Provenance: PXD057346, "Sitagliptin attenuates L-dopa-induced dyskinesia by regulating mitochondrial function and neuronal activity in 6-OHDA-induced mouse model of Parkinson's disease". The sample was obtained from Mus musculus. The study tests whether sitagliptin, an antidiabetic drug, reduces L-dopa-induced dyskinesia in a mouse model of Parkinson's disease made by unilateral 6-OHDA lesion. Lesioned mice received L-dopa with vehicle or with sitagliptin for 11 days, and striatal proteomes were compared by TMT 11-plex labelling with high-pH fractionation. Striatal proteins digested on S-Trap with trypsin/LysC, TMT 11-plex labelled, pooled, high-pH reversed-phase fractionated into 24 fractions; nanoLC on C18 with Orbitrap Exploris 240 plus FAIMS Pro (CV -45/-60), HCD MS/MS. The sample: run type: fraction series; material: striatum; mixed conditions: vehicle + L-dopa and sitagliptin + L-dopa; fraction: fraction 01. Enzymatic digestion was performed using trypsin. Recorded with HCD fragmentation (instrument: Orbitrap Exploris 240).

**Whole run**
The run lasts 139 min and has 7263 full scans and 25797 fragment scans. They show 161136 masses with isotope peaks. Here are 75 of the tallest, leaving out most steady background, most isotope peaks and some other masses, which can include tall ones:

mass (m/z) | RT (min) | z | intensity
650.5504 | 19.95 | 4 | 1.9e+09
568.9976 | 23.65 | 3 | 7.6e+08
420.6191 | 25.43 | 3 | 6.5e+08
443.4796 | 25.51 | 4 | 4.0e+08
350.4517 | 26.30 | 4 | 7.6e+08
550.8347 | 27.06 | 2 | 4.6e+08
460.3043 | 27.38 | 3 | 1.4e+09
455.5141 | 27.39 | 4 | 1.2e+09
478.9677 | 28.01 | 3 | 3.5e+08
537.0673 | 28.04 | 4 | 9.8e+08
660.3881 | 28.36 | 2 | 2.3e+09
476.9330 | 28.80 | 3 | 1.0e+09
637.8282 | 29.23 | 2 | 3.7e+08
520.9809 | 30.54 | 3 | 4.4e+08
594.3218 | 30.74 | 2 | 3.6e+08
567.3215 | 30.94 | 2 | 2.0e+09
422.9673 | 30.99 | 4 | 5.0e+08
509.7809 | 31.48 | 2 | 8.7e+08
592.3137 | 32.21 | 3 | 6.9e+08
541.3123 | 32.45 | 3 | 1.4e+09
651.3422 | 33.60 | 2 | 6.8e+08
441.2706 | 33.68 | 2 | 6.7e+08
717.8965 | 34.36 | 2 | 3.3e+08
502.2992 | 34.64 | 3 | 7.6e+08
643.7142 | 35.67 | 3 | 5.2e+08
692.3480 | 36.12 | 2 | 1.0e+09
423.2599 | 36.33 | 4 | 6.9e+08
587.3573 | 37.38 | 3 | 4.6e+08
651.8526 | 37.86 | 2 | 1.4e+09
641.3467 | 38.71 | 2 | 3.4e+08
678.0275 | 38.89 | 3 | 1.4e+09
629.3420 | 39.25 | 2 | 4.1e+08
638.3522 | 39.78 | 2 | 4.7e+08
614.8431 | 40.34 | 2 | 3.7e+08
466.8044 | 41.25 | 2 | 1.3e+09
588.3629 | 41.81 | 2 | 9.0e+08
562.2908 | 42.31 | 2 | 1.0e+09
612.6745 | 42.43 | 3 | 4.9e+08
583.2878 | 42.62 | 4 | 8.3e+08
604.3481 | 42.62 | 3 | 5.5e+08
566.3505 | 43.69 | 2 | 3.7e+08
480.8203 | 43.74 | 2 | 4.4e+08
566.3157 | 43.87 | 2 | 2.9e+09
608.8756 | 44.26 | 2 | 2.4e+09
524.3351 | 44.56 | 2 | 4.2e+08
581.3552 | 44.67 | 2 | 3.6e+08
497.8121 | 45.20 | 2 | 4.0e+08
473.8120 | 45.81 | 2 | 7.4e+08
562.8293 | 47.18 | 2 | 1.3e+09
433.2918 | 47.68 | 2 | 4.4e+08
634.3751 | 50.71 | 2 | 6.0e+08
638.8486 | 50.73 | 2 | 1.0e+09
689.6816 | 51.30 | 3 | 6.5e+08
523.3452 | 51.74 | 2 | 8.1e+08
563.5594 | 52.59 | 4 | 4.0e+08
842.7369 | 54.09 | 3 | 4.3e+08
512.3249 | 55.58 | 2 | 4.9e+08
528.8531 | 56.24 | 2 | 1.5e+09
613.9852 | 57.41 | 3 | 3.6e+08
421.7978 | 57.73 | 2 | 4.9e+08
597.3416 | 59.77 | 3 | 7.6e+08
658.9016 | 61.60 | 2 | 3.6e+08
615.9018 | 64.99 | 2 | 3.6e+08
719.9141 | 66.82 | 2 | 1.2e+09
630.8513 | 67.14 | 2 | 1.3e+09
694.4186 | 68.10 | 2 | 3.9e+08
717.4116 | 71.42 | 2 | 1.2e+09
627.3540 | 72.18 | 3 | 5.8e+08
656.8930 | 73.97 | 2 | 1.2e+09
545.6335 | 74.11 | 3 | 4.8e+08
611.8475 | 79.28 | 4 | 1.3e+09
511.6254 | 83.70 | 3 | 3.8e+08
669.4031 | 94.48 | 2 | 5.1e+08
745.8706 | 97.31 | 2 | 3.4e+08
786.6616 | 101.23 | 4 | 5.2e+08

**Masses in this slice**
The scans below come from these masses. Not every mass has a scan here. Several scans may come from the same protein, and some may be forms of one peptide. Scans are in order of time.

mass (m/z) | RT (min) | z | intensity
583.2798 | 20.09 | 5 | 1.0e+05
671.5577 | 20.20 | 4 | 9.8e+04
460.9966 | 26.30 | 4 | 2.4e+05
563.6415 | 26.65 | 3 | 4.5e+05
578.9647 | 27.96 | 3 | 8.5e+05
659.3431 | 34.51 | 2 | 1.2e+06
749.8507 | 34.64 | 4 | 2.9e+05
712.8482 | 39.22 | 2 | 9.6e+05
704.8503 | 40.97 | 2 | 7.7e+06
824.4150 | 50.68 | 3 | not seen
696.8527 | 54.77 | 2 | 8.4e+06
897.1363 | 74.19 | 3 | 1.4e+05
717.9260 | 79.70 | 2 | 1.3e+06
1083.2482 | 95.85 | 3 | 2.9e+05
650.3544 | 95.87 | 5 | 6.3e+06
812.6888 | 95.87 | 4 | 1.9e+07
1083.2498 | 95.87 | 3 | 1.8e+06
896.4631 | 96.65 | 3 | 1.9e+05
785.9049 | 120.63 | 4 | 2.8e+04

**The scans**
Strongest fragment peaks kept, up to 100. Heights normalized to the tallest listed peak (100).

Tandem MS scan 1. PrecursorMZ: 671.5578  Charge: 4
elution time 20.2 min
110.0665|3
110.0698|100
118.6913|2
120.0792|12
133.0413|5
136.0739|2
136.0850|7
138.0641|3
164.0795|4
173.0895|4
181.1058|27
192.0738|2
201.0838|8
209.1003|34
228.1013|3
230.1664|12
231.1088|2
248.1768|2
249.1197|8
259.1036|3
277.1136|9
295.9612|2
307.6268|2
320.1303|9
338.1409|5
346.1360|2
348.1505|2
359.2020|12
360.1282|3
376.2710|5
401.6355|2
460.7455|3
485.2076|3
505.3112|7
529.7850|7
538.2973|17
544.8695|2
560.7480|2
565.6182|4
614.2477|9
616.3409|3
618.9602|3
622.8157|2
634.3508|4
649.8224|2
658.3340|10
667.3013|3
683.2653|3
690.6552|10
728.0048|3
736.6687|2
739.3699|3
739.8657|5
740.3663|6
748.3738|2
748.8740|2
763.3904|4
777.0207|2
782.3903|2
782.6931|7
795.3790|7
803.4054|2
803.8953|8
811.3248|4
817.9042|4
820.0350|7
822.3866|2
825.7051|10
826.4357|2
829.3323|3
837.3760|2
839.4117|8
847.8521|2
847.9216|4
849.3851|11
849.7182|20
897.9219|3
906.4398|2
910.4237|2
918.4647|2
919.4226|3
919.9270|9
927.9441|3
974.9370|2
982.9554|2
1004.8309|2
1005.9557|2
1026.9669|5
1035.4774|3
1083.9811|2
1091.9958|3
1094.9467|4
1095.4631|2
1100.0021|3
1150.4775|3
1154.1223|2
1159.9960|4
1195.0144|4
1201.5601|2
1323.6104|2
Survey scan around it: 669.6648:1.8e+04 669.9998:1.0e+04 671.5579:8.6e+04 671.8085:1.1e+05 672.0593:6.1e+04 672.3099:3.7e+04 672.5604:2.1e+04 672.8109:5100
Likeliest peptide: HAEFESQC(cam)AQYAADRREEEK(tmt) (confidence 99%)
Source protein: Neurobeachin (Nbea, Q9EPN1)
What each peak is: imm(H) = 110.0698, imm(F) = 120.0792, imm(C(cam)) = 133.0413, imm(Y) = 136.0739, internal AE-CO = 173.0895, a(2)+ = 181.1058, internal AE = 201.0838, b(2)+ = 209.1003, intact tag = 230.1664, internal EF-CO = 249.1197, internal EF-H2O = 259.1036, internal EF = 277.1136, b(5)++ = 307.6268, b(3)-H2O+ = 320.1303, b(3)+ = 338.1409, internal AEF = 348.1505, y(6)+++ = 359.2020, internal QC(cam)A = 360.1282, y(1)+ = 376.2710, b(4)+ = 485.2076, y(2)+ = 505.3112, y(6)-NH3++ = 529.7850, y(6)++ = 538.2973, y(12)+++ = 565.6182, b(5)+ = 614.2477, y(3)-H2O+ = 616.3409, y(13)+++ = 618.9602, y(8)-NH3++ = 622.8157, y(3)+ = 634.3508, y(9)-NH3++ = 658.3340, parent-NH3++++ = 667.3013, b(6)-H2O+ = 683.2653, y(15)+++ = 690.6552, y(10)-H2O++ = 739.3699, y(10)-NH3++ = 739.8657, y(10)-NH3++ 13C = 740.3663, y(10)++ = 748.3738, y(10)++ 13C = 748.8740, y(4)+ = 763.3904, y(17)+++ = 782.6931, y(11)-H2O++ = 803.4054, y(11)-NH3++ = 803.8953, b(7)-H2O+ = 811.3248, y(18)+++ = 825.7051, b(7)+ = 829.3323, y(12)-NH3++ = 839.4117, y(12)++ = 847.9216, y(19)+++ = 849.3851, y(19)+++ 13C = 849.7182, y(13)-NH3++ = 919.4226, y(13)++ = 927.9441, y(14)-H2O++ = 982.9554, y(15)-NH3++ = 1026.9669, y(15)++ = 1035.4774, y(16)++ = 1100.0021

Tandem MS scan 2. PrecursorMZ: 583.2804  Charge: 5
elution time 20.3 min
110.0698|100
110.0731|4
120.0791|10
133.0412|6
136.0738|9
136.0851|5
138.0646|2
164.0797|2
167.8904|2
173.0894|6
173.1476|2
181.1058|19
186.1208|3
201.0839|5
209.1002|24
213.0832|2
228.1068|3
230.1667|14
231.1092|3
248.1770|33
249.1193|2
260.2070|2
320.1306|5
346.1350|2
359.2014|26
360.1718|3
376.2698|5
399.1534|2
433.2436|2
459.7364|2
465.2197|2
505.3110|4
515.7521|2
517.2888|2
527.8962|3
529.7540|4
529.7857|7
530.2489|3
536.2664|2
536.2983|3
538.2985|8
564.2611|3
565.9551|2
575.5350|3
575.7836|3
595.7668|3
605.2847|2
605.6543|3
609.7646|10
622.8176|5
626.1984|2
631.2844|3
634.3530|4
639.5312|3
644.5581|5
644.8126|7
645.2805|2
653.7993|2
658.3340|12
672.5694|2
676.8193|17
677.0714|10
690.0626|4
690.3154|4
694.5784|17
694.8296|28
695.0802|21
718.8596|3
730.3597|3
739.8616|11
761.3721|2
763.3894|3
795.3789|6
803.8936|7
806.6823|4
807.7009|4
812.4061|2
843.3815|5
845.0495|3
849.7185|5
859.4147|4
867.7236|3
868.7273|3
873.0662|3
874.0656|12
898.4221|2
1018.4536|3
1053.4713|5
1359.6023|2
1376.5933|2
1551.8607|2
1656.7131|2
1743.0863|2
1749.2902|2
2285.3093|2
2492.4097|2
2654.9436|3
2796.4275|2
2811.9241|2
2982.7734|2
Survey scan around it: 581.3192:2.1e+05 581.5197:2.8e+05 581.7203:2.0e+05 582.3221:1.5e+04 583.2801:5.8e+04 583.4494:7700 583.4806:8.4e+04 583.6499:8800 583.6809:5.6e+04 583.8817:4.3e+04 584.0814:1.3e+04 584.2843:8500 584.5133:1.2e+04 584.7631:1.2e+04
Relative to scan 1, this peptide measures about 229.16 Da heavier. Shared peaks include that scan's y(1)+, y(2)+, y(3)+, y(4)+, y(6)++ and y(6)+++.
Likeliest peptide: (tmt)-HAEFESQC(cam)AQYAADRREEEK(tmt) (confidence 80%); else something else (confidence 20%)
Source protein: Neurobeachin (Nbea, Q9EPN1), if the peptide is right
What each peak is: imm(H) = 110.0698, imm(F) = 120.0791, imm(C(cam)) = 133.0412, imm(Y) = 136.0738, intact tag = 230.1667, y(6)+++ = 359.2014, y(1)+ = 376.2698, y(2)+ = 505.3110, b(7)++ = 529.7540, y(6)-NH3++ = 529.7857, y(6)++ = 538.2985, b(8)++ = 609.7646, y(8)-NH3++ = 622.8176, y(3)+ = 634.3530, b(9)++ = 645.2805, y(9)-NH3++ = 658.3340, y(10)-NH3++ = 739.8616, y(4)+ = 763.3894, y(11)-NH3++ = 803.8936, y(11)++ = 812.4061

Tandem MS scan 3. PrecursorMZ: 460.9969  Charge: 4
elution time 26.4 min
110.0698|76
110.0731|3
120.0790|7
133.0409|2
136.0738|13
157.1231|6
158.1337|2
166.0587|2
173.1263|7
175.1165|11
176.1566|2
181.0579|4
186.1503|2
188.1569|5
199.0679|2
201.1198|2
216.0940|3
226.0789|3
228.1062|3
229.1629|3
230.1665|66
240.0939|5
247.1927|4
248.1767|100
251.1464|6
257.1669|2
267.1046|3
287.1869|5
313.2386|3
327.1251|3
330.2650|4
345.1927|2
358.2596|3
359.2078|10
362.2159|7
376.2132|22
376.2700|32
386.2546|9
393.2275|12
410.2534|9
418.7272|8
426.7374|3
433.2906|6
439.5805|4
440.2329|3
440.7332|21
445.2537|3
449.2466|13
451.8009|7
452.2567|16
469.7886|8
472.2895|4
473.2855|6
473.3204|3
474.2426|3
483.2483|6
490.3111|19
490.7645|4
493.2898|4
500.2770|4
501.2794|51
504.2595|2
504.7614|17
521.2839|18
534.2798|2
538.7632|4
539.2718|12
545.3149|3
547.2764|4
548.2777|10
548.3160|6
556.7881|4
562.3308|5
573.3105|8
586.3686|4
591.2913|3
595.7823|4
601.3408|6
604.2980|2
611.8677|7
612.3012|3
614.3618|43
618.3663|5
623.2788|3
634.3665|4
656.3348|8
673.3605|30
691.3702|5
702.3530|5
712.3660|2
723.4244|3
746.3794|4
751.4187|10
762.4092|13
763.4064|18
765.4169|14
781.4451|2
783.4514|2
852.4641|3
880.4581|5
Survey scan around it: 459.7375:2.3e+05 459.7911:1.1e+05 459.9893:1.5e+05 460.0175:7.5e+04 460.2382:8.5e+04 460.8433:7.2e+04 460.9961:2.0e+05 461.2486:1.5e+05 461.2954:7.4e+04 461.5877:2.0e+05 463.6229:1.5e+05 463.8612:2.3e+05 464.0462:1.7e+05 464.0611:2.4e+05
Likeliest peptide: (tmt)-GVDLHEQSQQNK(tmt) (confidence 99%)
Source protein: Ras-related protein Rab-5B (Rab5b, P61021)
What each peak is: imm(H) = 110.0698, intact tag = 230.1665, b(1)+ = 287.1869, a(2)+ = 358.2596, b(5)++ = 376.2132, y(1)+ = 376.2700, b(2)+ = 386.2546, b(6)++ = 440.7332, a(3)+ = 473.2855, y(2)+ = 490.3111, b(3)+ = 501.2794, b(7)++ = 504.7614, b(8)-H2O++ = 539.2718, b(8)++ = 548.2777, a(4)+ = 586.3686, y(3)-NH3+ = 601.3408, b(9)++ = 612.3012, b(4)+ = 614.3618, y(3)+ = 618.3663, a(5)+ = 723.4244, b(5)+ = 751.4187, a(6)+ = 852.4641, b(6)+ = 880.4581

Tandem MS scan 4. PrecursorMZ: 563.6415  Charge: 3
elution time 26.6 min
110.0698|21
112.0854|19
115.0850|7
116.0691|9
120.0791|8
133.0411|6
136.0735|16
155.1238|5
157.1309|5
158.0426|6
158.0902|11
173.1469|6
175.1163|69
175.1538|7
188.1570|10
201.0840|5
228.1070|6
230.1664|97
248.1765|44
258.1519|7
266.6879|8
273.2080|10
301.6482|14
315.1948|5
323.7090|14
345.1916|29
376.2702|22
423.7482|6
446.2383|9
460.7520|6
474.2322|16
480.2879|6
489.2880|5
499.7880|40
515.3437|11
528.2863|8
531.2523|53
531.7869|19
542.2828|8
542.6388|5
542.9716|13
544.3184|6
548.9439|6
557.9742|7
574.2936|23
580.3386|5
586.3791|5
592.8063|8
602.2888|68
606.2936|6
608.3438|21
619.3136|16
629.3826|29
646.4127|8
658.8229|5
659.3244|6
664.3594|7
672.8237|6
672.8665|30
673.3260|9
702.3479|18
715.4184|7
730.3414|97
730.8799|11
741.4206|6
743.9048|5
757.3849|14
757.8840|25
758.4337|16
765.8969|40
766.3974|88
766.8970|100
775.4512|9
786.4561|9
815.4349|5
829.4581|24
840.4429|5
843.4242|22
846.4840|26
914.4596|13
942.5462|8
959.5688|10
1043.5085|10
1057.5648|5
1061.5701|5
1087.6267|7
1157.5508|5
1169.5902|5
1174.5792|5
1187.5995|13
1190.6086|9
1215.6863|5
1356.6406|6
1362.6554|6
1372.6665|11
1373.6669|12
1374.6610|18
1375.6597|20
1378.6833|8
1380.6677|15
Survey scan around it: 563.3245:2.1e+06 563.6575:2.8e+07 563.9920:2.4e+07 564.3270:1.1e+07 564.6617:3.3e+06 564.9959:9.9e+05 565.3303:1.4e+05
Likeliest peptide: (tmt)-DEGAQLAENK(tmt)R (confidence 99%)
Source protein: Tetratricopeptide repeat protein 33 (Ttc33, Q9D6K7)
What each peak is: imm(R-NH3) = 112.0854, y(1)-NH3+ = 158.0902, y(1)+ = 175.1163, intact tag = 230.1664, y(2)++ = 266.6879, y(3)-NH3++ = 315.1948, y(3)++ = 323.7090, b(1)+ = 345.1916, y(5)++ = 423.7482, a(2)+ = 446.2383, b(2)+ = 474.2322, y(6)++ = 480.2879, y(2)-NH3+ = 515.3437, b(3)+ = 531.2523, y(7)++ = 544.3184, a(4)+ = 574.2936, b(4)+ = 602.2888, y(9)++ = 608.3438, y(3)-NH3+ = 629.3826, y(3)+ = 646.4127, y(10)++ = 672.8665, a(5)+ = 702.3479, b(5)+ = 730.3414, y(4)+ = 775.4512, a(6)+ = 815.4349, y(5)-NH3+ = 829.4581, b(6)+ = 843.4242, y(5)+ = 846.4840, b(7)+ = 914.4596, y(6)-NH3+ = 942.5462, y(6)+ = 959.5688, b(8)+ = 1043.5085, y(7)+ = 1087.6267, b(9)+ = 1157.5508, y(9)+ = 1215.6863

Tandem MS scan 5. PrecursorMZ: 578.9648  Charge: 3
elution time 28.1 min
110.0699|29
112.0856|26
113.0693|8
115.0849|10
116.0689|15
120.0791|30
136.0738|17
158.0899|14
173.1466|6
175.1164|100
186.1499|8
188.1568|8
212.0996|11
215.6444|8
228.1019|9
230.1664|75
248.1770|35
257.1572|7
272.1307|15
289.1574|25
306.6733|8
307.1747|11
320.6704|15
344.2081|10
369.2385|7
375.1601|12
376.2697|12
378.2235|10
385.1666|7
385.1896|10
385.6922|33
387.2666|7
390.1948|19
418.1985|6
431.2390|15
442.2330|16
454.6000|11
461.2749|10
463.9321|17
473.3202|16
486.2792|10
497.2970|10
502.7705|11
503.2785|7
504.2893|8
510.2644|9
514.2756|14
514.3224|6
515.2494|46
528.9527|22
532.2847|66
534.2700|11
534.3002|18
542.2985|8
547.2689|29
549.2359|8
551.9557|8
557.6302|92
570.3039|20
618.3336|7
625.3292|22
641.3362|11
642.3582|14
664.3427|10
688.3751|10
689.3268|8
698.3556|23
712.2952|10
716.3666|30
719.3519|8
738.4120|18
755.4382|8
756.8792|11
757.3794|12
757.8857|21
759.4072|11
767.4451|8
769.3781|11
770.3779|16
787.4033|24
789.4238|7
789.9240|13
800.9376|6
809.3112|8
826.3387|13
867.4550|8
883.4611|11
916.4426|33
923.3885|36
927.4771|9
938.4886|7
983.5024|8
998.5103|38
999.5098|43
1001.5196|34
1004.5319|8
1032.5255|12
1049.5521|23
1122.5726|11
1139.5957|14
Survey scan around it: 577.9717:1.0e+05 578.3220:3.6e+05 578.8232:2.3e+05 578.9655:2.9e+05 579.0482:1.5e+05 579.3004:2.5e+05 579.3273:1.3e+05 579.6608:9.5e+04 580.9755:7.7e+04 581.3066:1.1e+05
Likeliest peptide: (tmt)-NSTPSAELM(ox)EVRR (confidence 99%)
Source protein: Neurobeachin (Nbea, Q9EPN1)
What each peak is: imm(R-NH3) = 112.0856, y(1)-NH3+ = 158.0899, y(1)+ = 175.1164, y(3)++ = 215.6444, intact tag = 230.1664, b(1)+ = 344.2081, internal PSAE = 385.1666, b(2)+ = 431.2390, a(3)+ = 504.2893, y(8)++ = 510.2644, b(3)-H2O+ = 514.2756, b(3)+ = 532.2847, y(4)-NH3+ = 542.2985, parent-CH4SO+++ = 557.6302, y(5)-CH4SO+ = 642.3582, a(5)+ = 688.3751, y(5)-NH3+ = 689.3268, b(5)-H2O+ = 698.3556, b(5)+ = 716.3666, y(6)-CH4SO+ = 755.4382, a(6)+ = 759.4072, b(6)-NH3+ = 770.3779, b(6)+ = 787.4033, b(7)+ = 916.4426, y(10)-CH4SO+ = 1139.5957

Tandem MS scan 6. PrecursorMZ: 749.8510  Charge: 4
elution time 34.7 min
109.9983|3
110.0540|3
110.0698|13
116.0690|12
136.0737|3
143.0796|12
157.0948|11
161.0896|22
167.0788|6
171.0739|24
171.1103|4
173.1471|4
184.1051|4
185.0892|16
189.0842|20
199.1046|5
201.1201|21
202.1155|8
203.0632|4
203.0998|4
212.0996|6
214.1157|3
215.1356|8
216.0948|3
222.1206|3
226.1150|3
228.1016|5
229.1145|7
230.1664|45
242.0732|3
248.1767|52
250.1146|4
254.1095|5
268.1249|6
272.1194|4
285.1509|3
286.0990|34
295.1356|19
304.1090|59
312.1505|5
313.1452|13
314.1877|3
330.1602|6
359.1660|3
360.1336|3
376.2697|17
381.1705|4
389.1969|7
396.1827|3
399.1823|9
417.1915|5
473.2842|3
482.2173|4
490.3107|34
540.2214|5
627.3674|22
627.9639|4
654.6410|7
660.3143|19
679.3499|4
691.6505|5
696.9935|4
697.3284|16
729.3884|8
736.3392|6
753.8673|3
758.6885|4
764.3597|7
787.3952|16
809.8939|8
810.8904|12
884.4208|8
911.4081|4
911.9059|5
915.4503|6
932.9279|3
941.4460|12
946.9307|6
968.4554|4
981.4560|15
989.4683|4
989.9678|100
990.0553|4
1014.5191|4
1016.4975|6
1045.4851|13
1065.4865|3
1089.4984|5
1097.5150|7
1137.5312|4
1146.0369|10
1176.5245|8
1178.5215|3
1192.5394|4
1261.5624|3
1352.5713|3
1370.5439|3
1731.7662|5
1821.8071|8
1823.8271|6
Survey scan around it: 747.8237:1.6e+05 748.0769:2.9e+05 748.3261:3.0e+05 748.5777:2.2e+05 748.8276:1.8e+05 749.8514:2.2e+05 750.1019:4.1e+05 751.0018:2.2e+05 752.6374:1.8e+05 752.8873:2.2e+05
Likeliest peptide: (tmt)-TSDLTSTPSQPNFNTC(cam)TQC(cam)HNK(tmt) (confidence 90%)
Source protein: Protein bassoon (Bsn, O88737)
What each peak is: imm(H) = 110.0698, intact tag = 230.1664, y(3)++ = 314.1877, y(1)+ = 376.2697, y(2)-NH3+ = 473.2842, y(2)+ = 490.3107, y(3)+ = 627.3674, b(5)-H2O+ = 729.3884, y(4)+ = 787.3952, y(5)+ = 915.4503, b(8)-H2O+ = 1014.5191, y(6)+ = 1016.4975, y(7)+ = 1176.5245, y(12)-H2O+ = 1731.7662

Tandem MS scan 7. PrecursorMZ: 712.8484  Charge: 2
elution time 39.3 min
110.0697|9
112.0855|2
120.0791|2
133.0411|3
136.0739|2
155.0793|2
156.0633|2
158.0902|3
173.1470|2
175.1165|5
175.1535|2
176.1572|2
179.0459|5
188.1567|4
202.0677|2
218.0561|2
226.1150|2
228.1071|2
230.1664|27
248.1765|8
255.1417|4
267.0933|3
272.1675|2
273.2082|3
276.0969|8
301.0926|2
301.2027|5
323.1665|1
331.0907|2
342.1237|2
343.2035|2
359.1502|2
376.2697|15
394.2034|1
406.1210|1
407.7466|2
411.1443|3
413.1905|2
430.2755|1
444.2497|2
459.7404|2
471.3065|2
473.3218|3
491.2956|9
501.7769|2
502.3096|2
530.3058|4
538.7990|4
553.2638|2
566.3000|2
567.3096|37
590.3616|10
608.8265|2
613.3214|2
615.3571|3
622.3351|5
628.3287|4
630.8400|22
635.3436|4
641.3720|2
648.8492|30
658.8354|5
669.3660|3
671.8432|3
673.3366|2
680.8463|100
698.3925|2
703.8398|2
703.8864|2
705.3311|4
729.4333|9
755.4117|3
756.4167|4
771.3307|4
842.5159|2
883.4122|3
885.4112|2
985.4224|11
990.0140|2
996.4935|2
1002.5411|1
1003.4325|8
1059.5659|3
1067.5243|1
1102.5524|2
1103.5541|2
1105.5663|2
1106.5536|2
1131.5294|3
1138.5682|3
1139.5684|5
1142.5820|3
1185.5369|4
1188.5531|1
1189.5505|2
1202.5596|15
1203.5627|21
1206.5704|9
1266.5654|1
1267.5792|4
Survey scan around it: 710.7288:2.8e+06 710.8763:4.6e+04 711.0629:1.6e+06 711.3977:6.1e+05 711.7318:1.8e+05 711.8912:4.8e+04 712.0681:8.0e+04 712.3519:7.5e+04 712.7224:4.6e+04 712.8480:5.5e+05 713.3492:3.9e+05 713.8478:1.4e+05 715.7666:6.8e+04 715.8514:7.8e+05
Likeliest peptide: (tmt)-ALGM(ox)DM(ox)TTAPR (confidence 90%)
Source protein: Protein bassoon (Bsn, O88737)
What each peak is: imm(R-NH3) = 112.0855, y(1)-NH3+ = 158.0902, y(1)+ = 175.1165, intact tag = 230.1664, y(2)-NH3+ = 255.1417, y(2)+ = 272.1675, a(1)+ = 273.2082, b(1)+ = 301.2027, y(3)+ = 343.2035, y(4)+ = 444.2497, b(3)+ = 471.3065, y(6)-CH4SO+ = 628.3287, b(5)-CH4SO+ = 669.3660, parent-CH4SO++ = 680.8463, parent-H2O++ = 703.8398

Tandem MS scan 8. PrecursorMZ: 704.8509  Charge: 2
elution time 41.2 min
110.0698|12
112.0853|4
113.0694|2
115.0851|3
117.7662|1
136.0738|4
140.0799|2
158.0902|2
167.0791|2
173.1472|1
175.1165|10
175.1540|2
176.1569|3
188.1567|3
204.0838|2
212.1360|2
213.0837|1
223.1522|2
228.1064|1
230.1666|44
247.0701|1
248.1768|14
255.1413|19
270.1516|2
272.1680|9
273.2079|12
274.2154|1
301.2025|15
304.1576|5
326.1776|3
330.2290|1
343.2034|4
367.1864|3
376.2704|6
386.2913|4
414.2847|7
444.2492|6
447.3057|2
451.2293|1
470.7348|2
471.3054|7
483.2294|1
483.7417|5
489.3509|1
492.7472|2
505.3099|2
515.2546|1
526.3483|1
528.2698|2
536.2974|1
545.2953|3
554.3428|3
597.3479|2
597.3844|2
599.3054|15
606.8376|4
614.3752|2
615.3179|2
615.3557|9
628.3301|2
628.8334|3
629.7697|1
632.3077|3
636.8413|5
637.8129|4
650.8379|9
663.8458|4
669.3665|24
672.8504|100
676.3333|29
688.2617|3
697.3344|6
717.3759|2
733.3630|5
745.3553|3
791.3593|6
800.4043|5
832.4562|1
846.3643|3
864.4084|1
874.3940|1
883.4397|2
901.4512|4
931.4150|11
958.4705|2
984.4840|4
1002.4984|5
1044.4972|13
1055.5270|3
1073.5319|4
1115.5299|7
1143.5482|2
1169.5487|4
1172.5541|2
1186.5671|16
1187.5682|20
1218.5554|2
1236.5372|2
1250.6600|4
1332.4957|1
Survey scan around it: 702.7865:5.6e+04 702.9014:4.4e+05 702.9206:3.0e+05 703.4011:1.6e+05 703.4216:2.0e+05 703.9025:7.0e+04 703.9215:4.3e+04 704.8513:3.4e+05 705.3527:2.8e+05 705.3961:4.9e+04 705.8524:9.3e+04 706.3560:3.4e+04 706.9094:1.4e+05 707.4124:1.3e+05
Relative to scan 7, this peptide measures about 15.99 Da lighter. Recurring here: scan 7's b(1)+, b(3)+, y(1)+, y(2)+, y(3)+ and y(4)+.
Likeliest peptide: (tmt)-ALGM(ox)DMTTAPR (confidence 99%)
Source protein: Protein bassoon (Bsn, O88737)
What each peak is: imm(R-NH3) = 112.0853, y(1)-NH3+ = 158.0902, y(1)+ = 175.1165, intact tag = 230.1666, y(2)-NH3+ = 255.1413, y(2)+ = 272.1680, a(1)+ = 273.2079, b(1)+ = 301.2025, y(3)-NH3+ = 326.1776, y(3)+ = 343.2034, a(2)+ = 386.2913, b(2)+ = 414.2847, y(4)+ = 444.2492, b(3)+ = 471.3054, y(5)-NH3+ = 528.2698, y(5)+ = 545.2953, b(4)-CH4SO+ = 554.3428, b(5)-CH4SO+ = 669.3665, parent-CH4SO++ = 672.8504, y(6)+ = 676.3333, b(5)+ = 733.3630, y(7)+ = 791.3593, b(6)-CH4SO+ = 800.4043, b(6)+ = 864.4084, y(8)-CH4SO+ = 874.3940, b(7)-CH4SO+ = 901.4512, y(9)-CH4SO+ = 931.4150, b(8)-CH4SO+ = 1002.4984, y(10)-CH4SO+ = 1044.4972, b(9)-CH4SO+ = 1073.5319

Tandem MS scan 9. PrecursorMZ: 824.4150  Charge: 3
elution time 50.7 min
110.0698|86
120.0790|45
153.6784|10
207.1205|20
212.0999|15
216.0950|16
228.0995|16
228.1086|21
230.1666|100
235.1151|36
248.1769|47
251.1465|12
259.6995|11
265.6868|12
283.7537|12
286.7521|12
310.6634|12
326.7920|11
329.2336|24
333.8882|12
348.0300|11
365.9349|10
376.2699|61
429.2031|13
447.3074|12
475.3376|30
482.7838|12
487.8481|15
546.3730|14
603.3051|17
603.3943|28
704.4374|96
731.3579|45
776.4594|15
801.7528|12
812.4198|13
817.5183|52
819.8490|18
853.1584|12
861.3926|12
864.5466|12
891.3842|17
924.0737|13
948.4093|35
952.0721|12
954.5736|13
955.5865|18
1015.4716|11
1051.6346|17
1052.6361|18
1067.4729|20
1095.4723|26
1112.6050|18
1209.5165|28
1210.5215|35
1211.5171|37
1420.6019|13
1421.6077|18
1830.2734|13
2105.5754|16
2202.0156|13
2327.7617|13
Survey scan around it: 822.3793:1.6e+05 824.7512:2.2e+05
Likeliest peptide: (tmt)-VC(cam)NQC(cam)GFNPNPHLTQVK(tmt) (confidence 99%)
Source protein: Protein bassoon (Bsn, O88737)
What each peak is: imm(H) = 110.0698, imm(F) = 120.0790, internal PH-CO = 207.1205, internal NP = 212.0999, intact tag = 230.1666, internal PH = 235.1151, internal HL = 251.1465, b(1)+ = 329.2336, y(1)+ = 376.2699, y(2)+ = 475.3376, b(3)+ = 603.3051, y(3)+ = 603.3943, y(4)+ = 704.4374, b(4)+ = 731.3579, y(5)+ = 817.5183, b(5)+ = 891.3842, b(6)+ = 948.4093, y(6)+ = 954.5736, y(7)+ = 1051.6346, y(7)+ 13C = 1052.6361, a(7)+ = 1067.4729, b(7)+ = 1095.4723, b(8)+ = 1209.5165, b(8)+ 13C = 1210.5215, b(8)+ 13C2 = 1211.5171, b(10)+ = 1420.6019, b(10)+ 13C = 1421.6077

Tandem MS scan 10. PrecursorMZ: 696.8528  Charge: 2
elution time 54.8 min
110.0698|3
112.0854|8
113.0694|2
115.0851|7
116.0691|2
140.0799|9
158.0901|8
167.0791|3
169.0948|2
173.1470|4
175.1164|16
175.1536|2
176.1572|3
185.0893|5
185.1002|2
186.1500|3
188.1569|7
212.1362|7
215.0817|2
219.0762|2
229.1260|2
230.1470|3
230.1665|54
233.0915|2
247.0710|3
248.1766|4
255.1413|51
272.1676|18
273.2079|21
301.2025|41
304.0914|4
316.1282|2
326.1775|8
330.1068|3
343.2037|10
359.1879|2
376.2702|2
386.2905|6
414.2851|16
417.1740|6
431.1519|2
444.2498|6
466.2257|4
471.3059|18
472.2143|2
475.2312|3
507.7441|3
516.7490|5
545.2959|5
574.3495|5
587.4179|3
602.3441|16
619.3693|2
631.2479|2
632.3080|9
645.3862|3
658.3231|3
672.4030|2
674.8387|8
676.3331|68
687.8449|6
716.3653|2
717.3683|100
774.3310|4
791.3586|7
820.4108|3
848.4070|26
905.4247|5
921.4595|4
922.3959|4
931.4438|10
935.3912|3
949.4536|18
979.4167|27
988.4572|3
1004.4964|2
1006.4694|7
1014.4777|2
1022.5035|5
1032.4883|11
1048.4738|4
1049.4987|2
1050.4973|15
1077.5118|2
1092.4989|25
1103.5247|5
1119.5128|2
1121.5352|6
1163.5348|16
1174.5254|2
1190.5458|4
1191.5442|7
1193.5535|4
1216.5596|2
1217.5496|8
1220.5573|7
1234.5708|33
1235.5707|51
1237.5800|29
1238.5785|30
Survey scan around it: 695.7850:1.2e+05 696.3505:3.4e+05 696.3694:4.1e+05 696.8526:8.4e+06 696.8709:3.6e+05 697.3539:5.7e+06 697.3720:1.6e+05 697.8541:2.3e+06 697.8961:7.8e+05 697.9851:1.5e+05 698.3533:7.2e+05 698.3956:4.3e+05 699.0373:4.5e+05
Relative to scan 8, the neutral mass is about 16.00 Da lighter. The peaks in common include that scan's b(3)+, y(1)+, y(2)+, y(3)+, y(4)+, y(5)+, y(6)+ and y(7)+. Moved by the same mass: that scan's b(5)+ to 717.3683, b(6)+ to 848.4070.
Likeliest peptide: (tmt)-ALGMDMTTAPR (confidence 99%)
Source protein: Protein bassoon (Bsn, O88737)
What each peak is: imm(R-NH3) = 112.0854, y(1)-NH3+ = 158.0901, internal AP = 169.0948, y(1)+ = 175.1164, internal MT-H2O = 215.0817, internal MD-CO = 219.0762, intact tag = 230.1665, internal MT = 233.0915, internal MD = 247.0710, y(2)-NH3+ = 255.1413, y(2)+ = 272.1676, a(1)+ = 273.2079, b(1)+ = 301.2025, internal GMD = 304.0914, y(3)-NH3+ = 326.1775, y(3)+ = 343.2037, a(2)+ = 386.2905, b(2)+ = 414.2851, internal LGMD = 417.1740, y(4)+ = 444.2498, b(3)+ = 471.3059, y(5)+ = 545.2959, a(4)+ = 574.3495, b(4)+ = 602.3441, y(6)-H2O+ = 658.3231, y(6)+ = 676.3331, parent-H2O++ = 687.8449, b(5)+ = 717.3683, y(7)-NH3+ = 774.3310, y(7)+ = 791.3586, a(6)+ = 820.4108, b(6)+ = 848.4070, a(7)+ = 921.4595, y(8)+ = 922.3959, b(7)-H2O+ = 931.4438, b(7)+ = 949.4536, y(9)+ = 979.4167, a(8)+ = 1022.5035, b(8)-H2O+ = 1032.4883, b(8)+ = 1050.4973, y(10)+ = 1092.4989, b(9)-H2O+ = 1103.5247, b(9)+ = 1121.5352

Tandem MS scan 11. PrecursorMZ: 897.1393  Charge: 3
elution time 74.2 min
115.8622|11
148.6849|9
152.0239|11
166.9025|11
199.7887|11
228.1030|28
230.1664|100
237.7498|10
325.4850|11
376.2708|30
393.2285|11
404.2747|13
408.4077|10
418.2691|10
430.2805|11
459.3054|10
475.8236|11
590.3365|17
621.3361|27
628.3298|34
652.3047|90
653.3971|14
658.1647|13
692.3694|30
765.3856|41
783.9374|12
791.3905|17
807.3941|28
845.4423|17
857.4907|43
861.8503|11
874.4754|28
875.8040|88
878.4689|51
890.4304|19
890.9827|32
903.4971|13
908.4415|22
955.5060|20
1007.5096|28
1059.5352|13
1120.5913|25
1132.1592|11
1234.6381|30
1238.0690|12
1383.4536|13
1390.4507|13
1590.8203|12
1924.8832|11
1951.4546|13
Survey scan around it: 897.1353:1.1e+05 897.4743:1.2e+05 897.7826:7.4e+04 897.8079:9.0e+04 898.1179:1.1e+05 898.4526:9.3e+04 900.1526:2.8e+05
Likeliest peptide: (tmt)-YGSDIIPFSK(tmt)VDEEQM(ox)K(tmt) (confidence 99%)
Source protein: X-ray repair cross-complementing protein 5 (Xrcc5, P27641)
What each peak is: intact tag = 230.1664, y(1)+ = 376.2708, b(1)+ = 393.2285, y(2)-CH4SO+ = 459.3054, b(4)+ = 652.3047, b(5)+ = 765.3856, b(10)++ = 783.9374, y(5)-CH4SO+ = 845.4423, parent-CH4SO+++ = 875.8040, b(6)+ = 878.4689, b(12)++ = 890.9827, internal PFSK(tmt)VD = 903.4971, b(13)++ = 955.5060, y(7)-CH4SO+ = 1059.5352, y(15)++ = 1120.5913

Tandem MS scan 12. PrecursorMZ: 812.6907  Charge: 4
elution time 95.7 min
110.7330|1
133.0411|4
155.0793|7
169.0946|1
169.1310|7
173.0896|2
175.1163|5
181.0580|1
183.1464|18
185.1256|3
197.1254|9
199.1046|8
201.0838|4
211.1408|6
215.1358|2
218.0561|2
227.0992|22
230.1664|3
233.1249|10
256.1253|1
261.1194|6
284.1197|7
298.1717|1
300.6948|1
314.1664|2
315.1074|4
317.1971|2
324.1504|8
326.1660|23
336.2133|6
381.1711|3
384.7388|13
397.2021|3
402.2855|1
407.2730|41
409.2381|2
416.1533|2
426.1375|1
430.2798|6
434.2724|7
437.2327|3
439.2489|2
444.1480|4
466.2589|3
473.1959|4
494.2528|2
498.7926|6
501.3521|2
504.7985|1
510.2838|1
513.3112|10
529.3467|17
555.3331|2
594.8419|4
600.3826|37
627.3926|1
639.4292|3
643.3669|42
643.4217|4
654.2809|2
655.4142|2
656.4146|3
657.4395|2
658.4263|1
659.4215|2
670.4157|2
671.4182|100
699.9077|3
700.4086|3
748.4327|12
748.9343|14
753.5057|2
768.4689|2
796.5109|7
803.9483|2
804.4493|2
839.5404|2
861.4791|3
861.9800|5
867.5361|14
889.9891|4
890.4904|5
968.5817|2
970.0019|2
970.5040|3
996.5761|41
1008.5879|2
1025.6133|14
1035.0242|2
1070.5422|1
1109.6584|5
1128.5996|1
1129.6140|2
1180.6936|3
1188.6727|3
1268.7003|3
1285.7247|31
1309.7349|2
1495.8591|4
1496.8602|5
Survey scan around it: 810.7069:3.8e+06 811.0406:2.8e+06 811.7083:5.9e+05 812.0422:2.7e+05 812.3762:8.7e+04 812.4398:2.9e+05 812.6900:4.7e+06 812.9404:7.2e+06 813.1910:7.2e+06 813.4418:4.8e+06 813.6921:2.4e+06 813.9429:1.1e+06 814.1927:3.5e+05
Likeliest peptide: (tmt)-SLVAAPVEIAEC(cam)GPEPIPYPDPALK(tmt)R (confidence 99%)
Source protein: Neurobeachin (Nbea, Q9EPN1)
What each peak is: imm(C(cam)) = 133.0411, internal GP = 155.0793, internal AP = 169.0946, internal PV-CO = 169.1310, internal AE-CO = 173.0896, y(1)+ = 175.1163, internal PI-CO = 183.1464, internal IA = 185.1256, internal PV = 197.1254, internal PE-CO = 199.1046, internal AE = 201.0838, internal PI = 211.1408, internal C(cam)G = 218.0561, internal PE = 227.0992, intact tag = 230.1664, internal PY-CO = 233.1249, internal PY = 261.1194, internal GPE = 284.1197, internal EIA = 314.1664, internal C(cam)GP = 315.1074, b(1)+ = 317.1971, internal PEP = 324.1504, internal PVE = 326.1660, internal GPEP = 381.1711, internal APVE = 397.2021, a(2)+ = 402.2855, y(5)++ = 407.2730, b(2)+ = 430.2798, internal PEPI = 437.2327, internal PVEI = 439.2489, internal EC(cam)GP = 444.1480, internal PYPD = 473.1959, internal PDPAL = 494.2528, a(3)+ = 501.3521, y(7)-NH3++ = 504.7985, internal PVEIA = 510.2838, y(7)++ = 513.3112, b(3)+ = 529.3467, y(8)++ = 594.8419, b(4)+ = 600.3826, internal PALK(tmt) = 639.4292, y(9)++ = 643.3669, a(5)+ = 643.4217, b(5)+ = 671.4182, y(10)++ = 699.9077, y(10)++ 13C = 700.4086, y(11)++ = 748.4327, y(11)++ 13C = 748.9343, b(6)+ = 768.4689, y(5)-NH3+ = 796.5109, y(12)-H2O++ = 803.9483, y(12)-H2O++ 13C = 804.4493, a(7)+ = 839.5404, y(13)++ = 861.4791, y(13)++ 13C = 861.9800, b(7)+ = 867.5361, y(14)++ = 889.9891, y(14)++ 13C = 890.4904, a(8)+ = 968.5817, y(15)++ = 970.0019, y(15)++ 13C = 970.5040, b(8)+ = 996.5761, y(7)-NH3+ = 1008.5879, y(7)+ = 1025.6133, b(9)+ = 1109.6584, b(10)+ = 1180.6936, y(8)+ = 1188.6727, y(9)-NH3+ = 1268.7003, y(9)+ = 1285.7247, b(11)+ = 1309.7349, y(11)+ = 1495.8591, y(11)+ 13C = 1496.8602

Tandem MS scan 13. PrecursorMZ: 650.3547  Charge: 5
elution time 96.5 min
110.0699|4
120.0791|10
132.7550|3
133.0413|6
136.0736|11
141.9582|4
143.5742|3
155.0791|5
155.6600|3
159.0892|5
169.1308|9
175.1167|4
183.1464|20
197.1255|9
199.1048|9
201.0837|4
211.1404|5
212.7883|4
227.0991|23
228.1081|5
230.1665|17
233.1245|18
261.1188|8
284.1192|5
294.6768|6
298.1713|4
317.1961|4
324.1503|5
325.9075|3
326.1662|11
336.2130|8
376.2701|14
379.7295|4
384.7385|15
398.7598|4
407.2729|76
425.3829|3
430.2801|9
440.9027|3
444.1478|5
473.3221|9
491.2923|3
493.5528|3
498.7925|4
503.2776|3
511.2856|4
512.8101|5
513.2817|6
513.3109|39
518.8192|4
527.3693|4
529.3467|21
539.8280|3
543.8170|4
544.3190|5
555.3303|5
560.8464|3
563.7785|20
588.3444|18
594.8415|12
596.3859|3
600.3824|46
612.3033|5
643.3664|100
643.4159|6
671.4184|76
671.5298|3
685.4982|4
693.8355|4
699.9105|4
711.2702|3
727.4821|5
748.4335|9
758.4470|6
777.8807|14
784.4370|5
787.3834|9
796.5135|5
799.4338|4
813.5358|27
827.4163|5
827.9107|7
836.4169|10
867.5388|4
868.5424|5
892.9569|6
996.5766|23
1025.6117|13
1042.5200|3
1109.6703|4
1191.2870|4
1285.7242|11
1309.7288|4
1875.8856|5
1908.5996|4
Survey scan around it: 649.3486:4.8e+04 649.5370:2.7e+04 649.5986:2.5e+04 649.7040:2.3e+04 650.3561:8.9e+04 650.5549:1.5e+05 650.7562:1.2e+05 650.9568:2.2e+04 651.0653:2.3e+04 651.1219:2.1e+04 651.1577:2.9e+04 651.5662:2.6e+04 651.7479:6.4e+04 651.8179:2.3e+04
Same neutral mass as scan 12, at another charge. Recurring here: that scan's y(5)++, y(7)+, y(7)++, y(8)++, y(9)+, y(9)++, y(10)++ and y(11)++.
Likeliest peptide: (tmt)-SLVAAPVEIAEC(cam)GPEPIPYPDPALK(tmt)R (confidence 99%)
Source protein: Neurobeachin (Nbea, Q9EPN1)
What each peak is: imm(C(cam)) = 133.0413, imm(Y) = 136.0736, internal GP = 155.0791, internal PV-CO = 169.1308, y(1)+ = 175.1167, internal PI-CO = 183.1464, internal PV = 197.1255, internal PE-CO = 199.1048, internal AE = 201.0837, internal PI = 211.1404, internal PE = 227.0991, intact tag = 230.1665, internal PY-CO = 233.1245, internal PY = 261.1188, internal GPE = 284.1192, b(1)+ = 317.1961, internal PEP = 324.1503, internal PVE = 326.1662, y(5)-NH3++ = 398.7598, y(5)++ = 407.2729, b(2)+ = 430.2801, internal EC(cam)GP = 444.1478, y(7)++ = 513.3109, b(3)+ = 529.3467, y(8)++ = 594.8415, b(4)+ = 600.3824, y(9)++ = 643.3664, b(5)+ = 671.4184, y(10)++ = 699.9105, y(11)++ = 748.4335, y(5)-NH3+ = 796.5135, y(5)+ = 813.5358, b(7)+ = 867.5388, b(8)+ = 996.5766, y(7)+ = 1025.6117, y(9)+ = 1285.7242, b(11)+ = 1309.7288

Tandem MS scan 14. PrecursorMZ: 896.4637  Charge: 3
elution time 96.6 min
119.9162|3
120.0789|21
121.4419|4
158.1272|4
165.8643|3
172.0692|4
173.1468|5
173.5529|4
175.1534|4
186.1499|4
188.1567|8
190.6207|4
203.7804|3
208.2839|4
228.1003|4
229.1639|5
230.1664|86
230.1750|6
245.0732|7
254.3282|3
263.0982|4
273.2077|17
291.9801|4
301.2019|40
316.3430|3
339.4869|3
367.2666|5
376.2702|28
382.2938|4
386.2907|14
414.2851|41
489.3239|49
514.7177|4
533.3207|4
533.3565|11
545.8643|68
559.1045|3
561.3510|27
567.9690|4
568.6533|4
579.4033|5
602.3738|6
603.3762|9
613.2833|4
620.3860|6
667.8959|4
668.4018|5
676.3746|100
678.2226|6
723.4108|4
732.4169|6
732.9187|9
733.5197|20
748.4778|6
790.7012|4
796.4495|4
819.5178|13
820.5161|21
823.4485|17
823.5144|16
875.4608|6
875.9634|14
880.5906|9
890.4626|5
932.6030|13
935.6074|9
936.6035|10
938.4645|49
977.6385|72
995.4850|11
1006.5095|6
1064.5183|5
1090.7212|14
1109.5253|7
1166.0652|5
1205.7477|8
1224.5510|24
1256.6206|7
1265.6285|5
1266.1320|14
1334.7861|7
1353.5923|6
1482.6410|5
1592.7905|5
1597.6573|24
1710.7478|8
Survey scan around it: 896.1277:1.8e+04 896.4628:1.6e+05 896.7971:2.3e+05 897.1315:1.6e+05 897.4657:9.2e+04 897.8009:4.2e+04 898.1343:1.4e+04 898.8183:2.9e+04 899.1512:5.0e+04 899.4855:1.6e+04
Likeliest peptide: (tmt)-ALFDFN(deam)GNDEEDLPFK(tmt)K(tmt) (confidence 99%)
Source protein: Adapter molecule crk (Crk, Q64010)
What each peak is: imm(F) = 120.0789, internal GN = 172.0692, intact tag = 230.1664, internal DE = 245.0732, internal FD = 263.0982, a(1)+ = 273.2077, b(1)+ = 301.2019, y(2)++ = 367.2666, y(1)+ = 376.2702, a(2)+ = 386.2907, b(2)+ = 414.2851, y(4)++ = 489.3239, a(3)+ = 533.3565, y(5)++ = 545.8643, b(3)+ = 561.3510, internal PFK(tmt) = 602.3738, y(6)++ = 603.3762, y(7)++ = 667.8959, y(7)++ 13C = 668.4018, b(4)+ = 676.3746, y(8)-H2O++ = 723.4108, y(8)++ = 732.4169, y(8)++ 13C = 732.9187, y(2)+ = 733.5197, b(5)+ = 823.4485, y(11)++ = 875.4608, y(3)+ = 880.5906, parent-H2O+++ = 890.4626, b(6)+ = 938.4645, y(4)+ = 977.6385, b(7)+ = 995.4850, y(13)++ = 1006.5095, y(5)+ = 1090.7212, b(8)+ = 1109.5253, y(6)+ = 1205.7477, b(9)+ = 1224.5510, y(7)+ = 1334.7861, b(10)+ = 1353.5923, b(11)+ = 1482.6410, b(12)+ = 1597.6573, b(13)+ = 1710.7478

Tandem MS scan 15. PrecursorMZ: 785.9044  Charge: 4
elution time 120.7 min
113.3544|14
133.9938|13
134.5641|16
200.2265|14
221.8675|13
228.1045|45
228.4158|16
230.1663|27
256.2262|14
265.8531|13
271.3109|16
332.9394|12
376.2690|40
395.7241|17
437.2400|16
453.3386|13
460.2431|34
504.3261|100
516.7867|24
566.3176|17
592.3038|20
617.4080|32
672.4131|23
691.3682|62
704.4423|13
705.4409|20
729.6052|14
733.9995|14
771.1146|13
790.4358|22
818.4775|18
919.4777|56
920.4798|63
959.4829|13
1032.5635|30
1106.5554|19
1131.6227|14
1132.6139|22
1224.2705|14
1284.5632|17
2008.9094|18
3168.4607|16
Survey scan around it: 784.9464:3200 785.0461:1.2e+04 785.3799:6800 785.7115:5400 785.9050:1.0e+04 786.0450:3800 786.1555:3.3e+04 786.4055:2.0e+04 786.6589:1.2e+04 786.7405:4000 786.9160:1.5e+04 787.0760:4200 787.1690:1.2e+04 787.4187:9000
Likeliest peptide: (tmt)-SSTSVVELVM(ox)LLC(cam)SQEWQNSIQK(tmt) (confidence 90%)
Source protein: Neurobeachin (Nbea, Q9EPN1)
What each peak is: intact tag = 230.1663, y(1)+ = 376.2690, y(2)+ = 504.3261, b(4)+ = 592.3038, y(3)+ = 617.4080, b(5)+ = 691.3682, y(4)+ = 704.4423, b(6)+ = 790.4358, y(5)+ = 818.4775, b(7)+ = 919.4777, b(7)+ 13C = 920.4798, b(8)+ = 1032.5635, b(9)+ = 1131.6227, y(7)+ = 1132.6139

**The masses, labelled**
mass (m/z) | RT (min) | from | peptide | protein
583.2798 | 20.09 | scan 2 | (tmt)-HAEFESQC(cam)AQYAADRREEEK(tmt) (uncertain) | Nbea, if the peptide is right
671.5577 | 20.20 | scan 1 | HAEFESQC(cam)AQYAADRREEEK(tmt) | Nbea
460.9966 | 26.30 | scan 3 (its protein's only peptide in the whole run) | (tmt)-GVDLHEQSQQNK(tmt) | Rab5b (rests on one peptide)
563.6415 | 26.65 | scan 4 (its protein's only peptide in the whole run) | (tmt)-DEGAQLAENK(tmt)R | Ttc33 (rests on one peptide)
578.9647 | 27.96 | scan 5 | (tmt)-NSTPSAELM(ox)EVRR | Nbea
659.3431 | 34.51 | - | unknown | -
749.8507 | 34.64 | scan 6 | (tmt)-TSDLTSTPSQPNFNTC(cam)TQC(cam)HNK(tmt) | Bsn
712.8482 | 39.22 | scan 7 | (tmt)-ALGM(ox)DM(ox)TTAPR | Bsn
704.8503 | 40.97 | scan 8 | (tmt)-ALGM(ox)DMTTAPR | Bsn
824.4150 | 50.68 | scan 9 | (tmt)-VC(cam)NQC(cam)GFNPNPHLTQVK(tmt) | Bsn
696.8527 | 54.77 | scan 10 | (tmt)-ALGMDMTTAPR | Bsn
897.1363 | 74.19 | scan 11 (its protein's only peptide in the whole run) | (tmt)-YGSDIIPFSK(tmt)VDEEQM(ox)K(tmt) | Xrcc5 (rests on one peptide)
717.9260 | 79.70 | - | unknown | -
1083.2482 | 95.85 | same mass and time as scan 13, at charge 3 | (tmt)-SLVAAPVEIAEC(cam)GPEPIPYPDPALK(tmt)R | Nbea
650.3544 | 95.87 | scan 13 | (tmt)-SLVAAPVEIAEC(cam)GPEPIPYPDPALK(tmt)R | Nbea
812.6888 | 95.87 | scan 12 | (tmt)-SLVAAPVEIAEC(cam)GPEPIPYPDPALK(tmt)R | Nbea
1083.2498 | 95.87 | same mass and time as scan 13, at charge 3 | (tmt)-SLVAAPVEIAEC(cam)GPEPIPYPDPALK(tmt)R | Nbea
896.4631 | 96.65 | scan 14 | (tmt)-ALFDFN(deam)GNDEEDLPFK(tmt)K(tmt) | Crk
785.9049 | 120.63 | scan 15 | (tmt)-SSTSVVELVM(ox)LLC(cam)SQEWQNSIQK(tmt) | Nbea

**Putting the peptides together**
- Scans 1, 5, 12, 13 and 15: 4 peptides of Neurobeachin (Nbea, Q9EPN1). These scans cover residues 844-856, 1739-1764, 1922-1944 and 1990-2009 of its 2936 residues. Scan 2 may belong here too.
- Scans 6, 7, 8, 9 and 10: 3 peptides of Protein bassoon (Bsn, O88737). These scans cover residues 172-210 and 222-232 of its 3942 residues.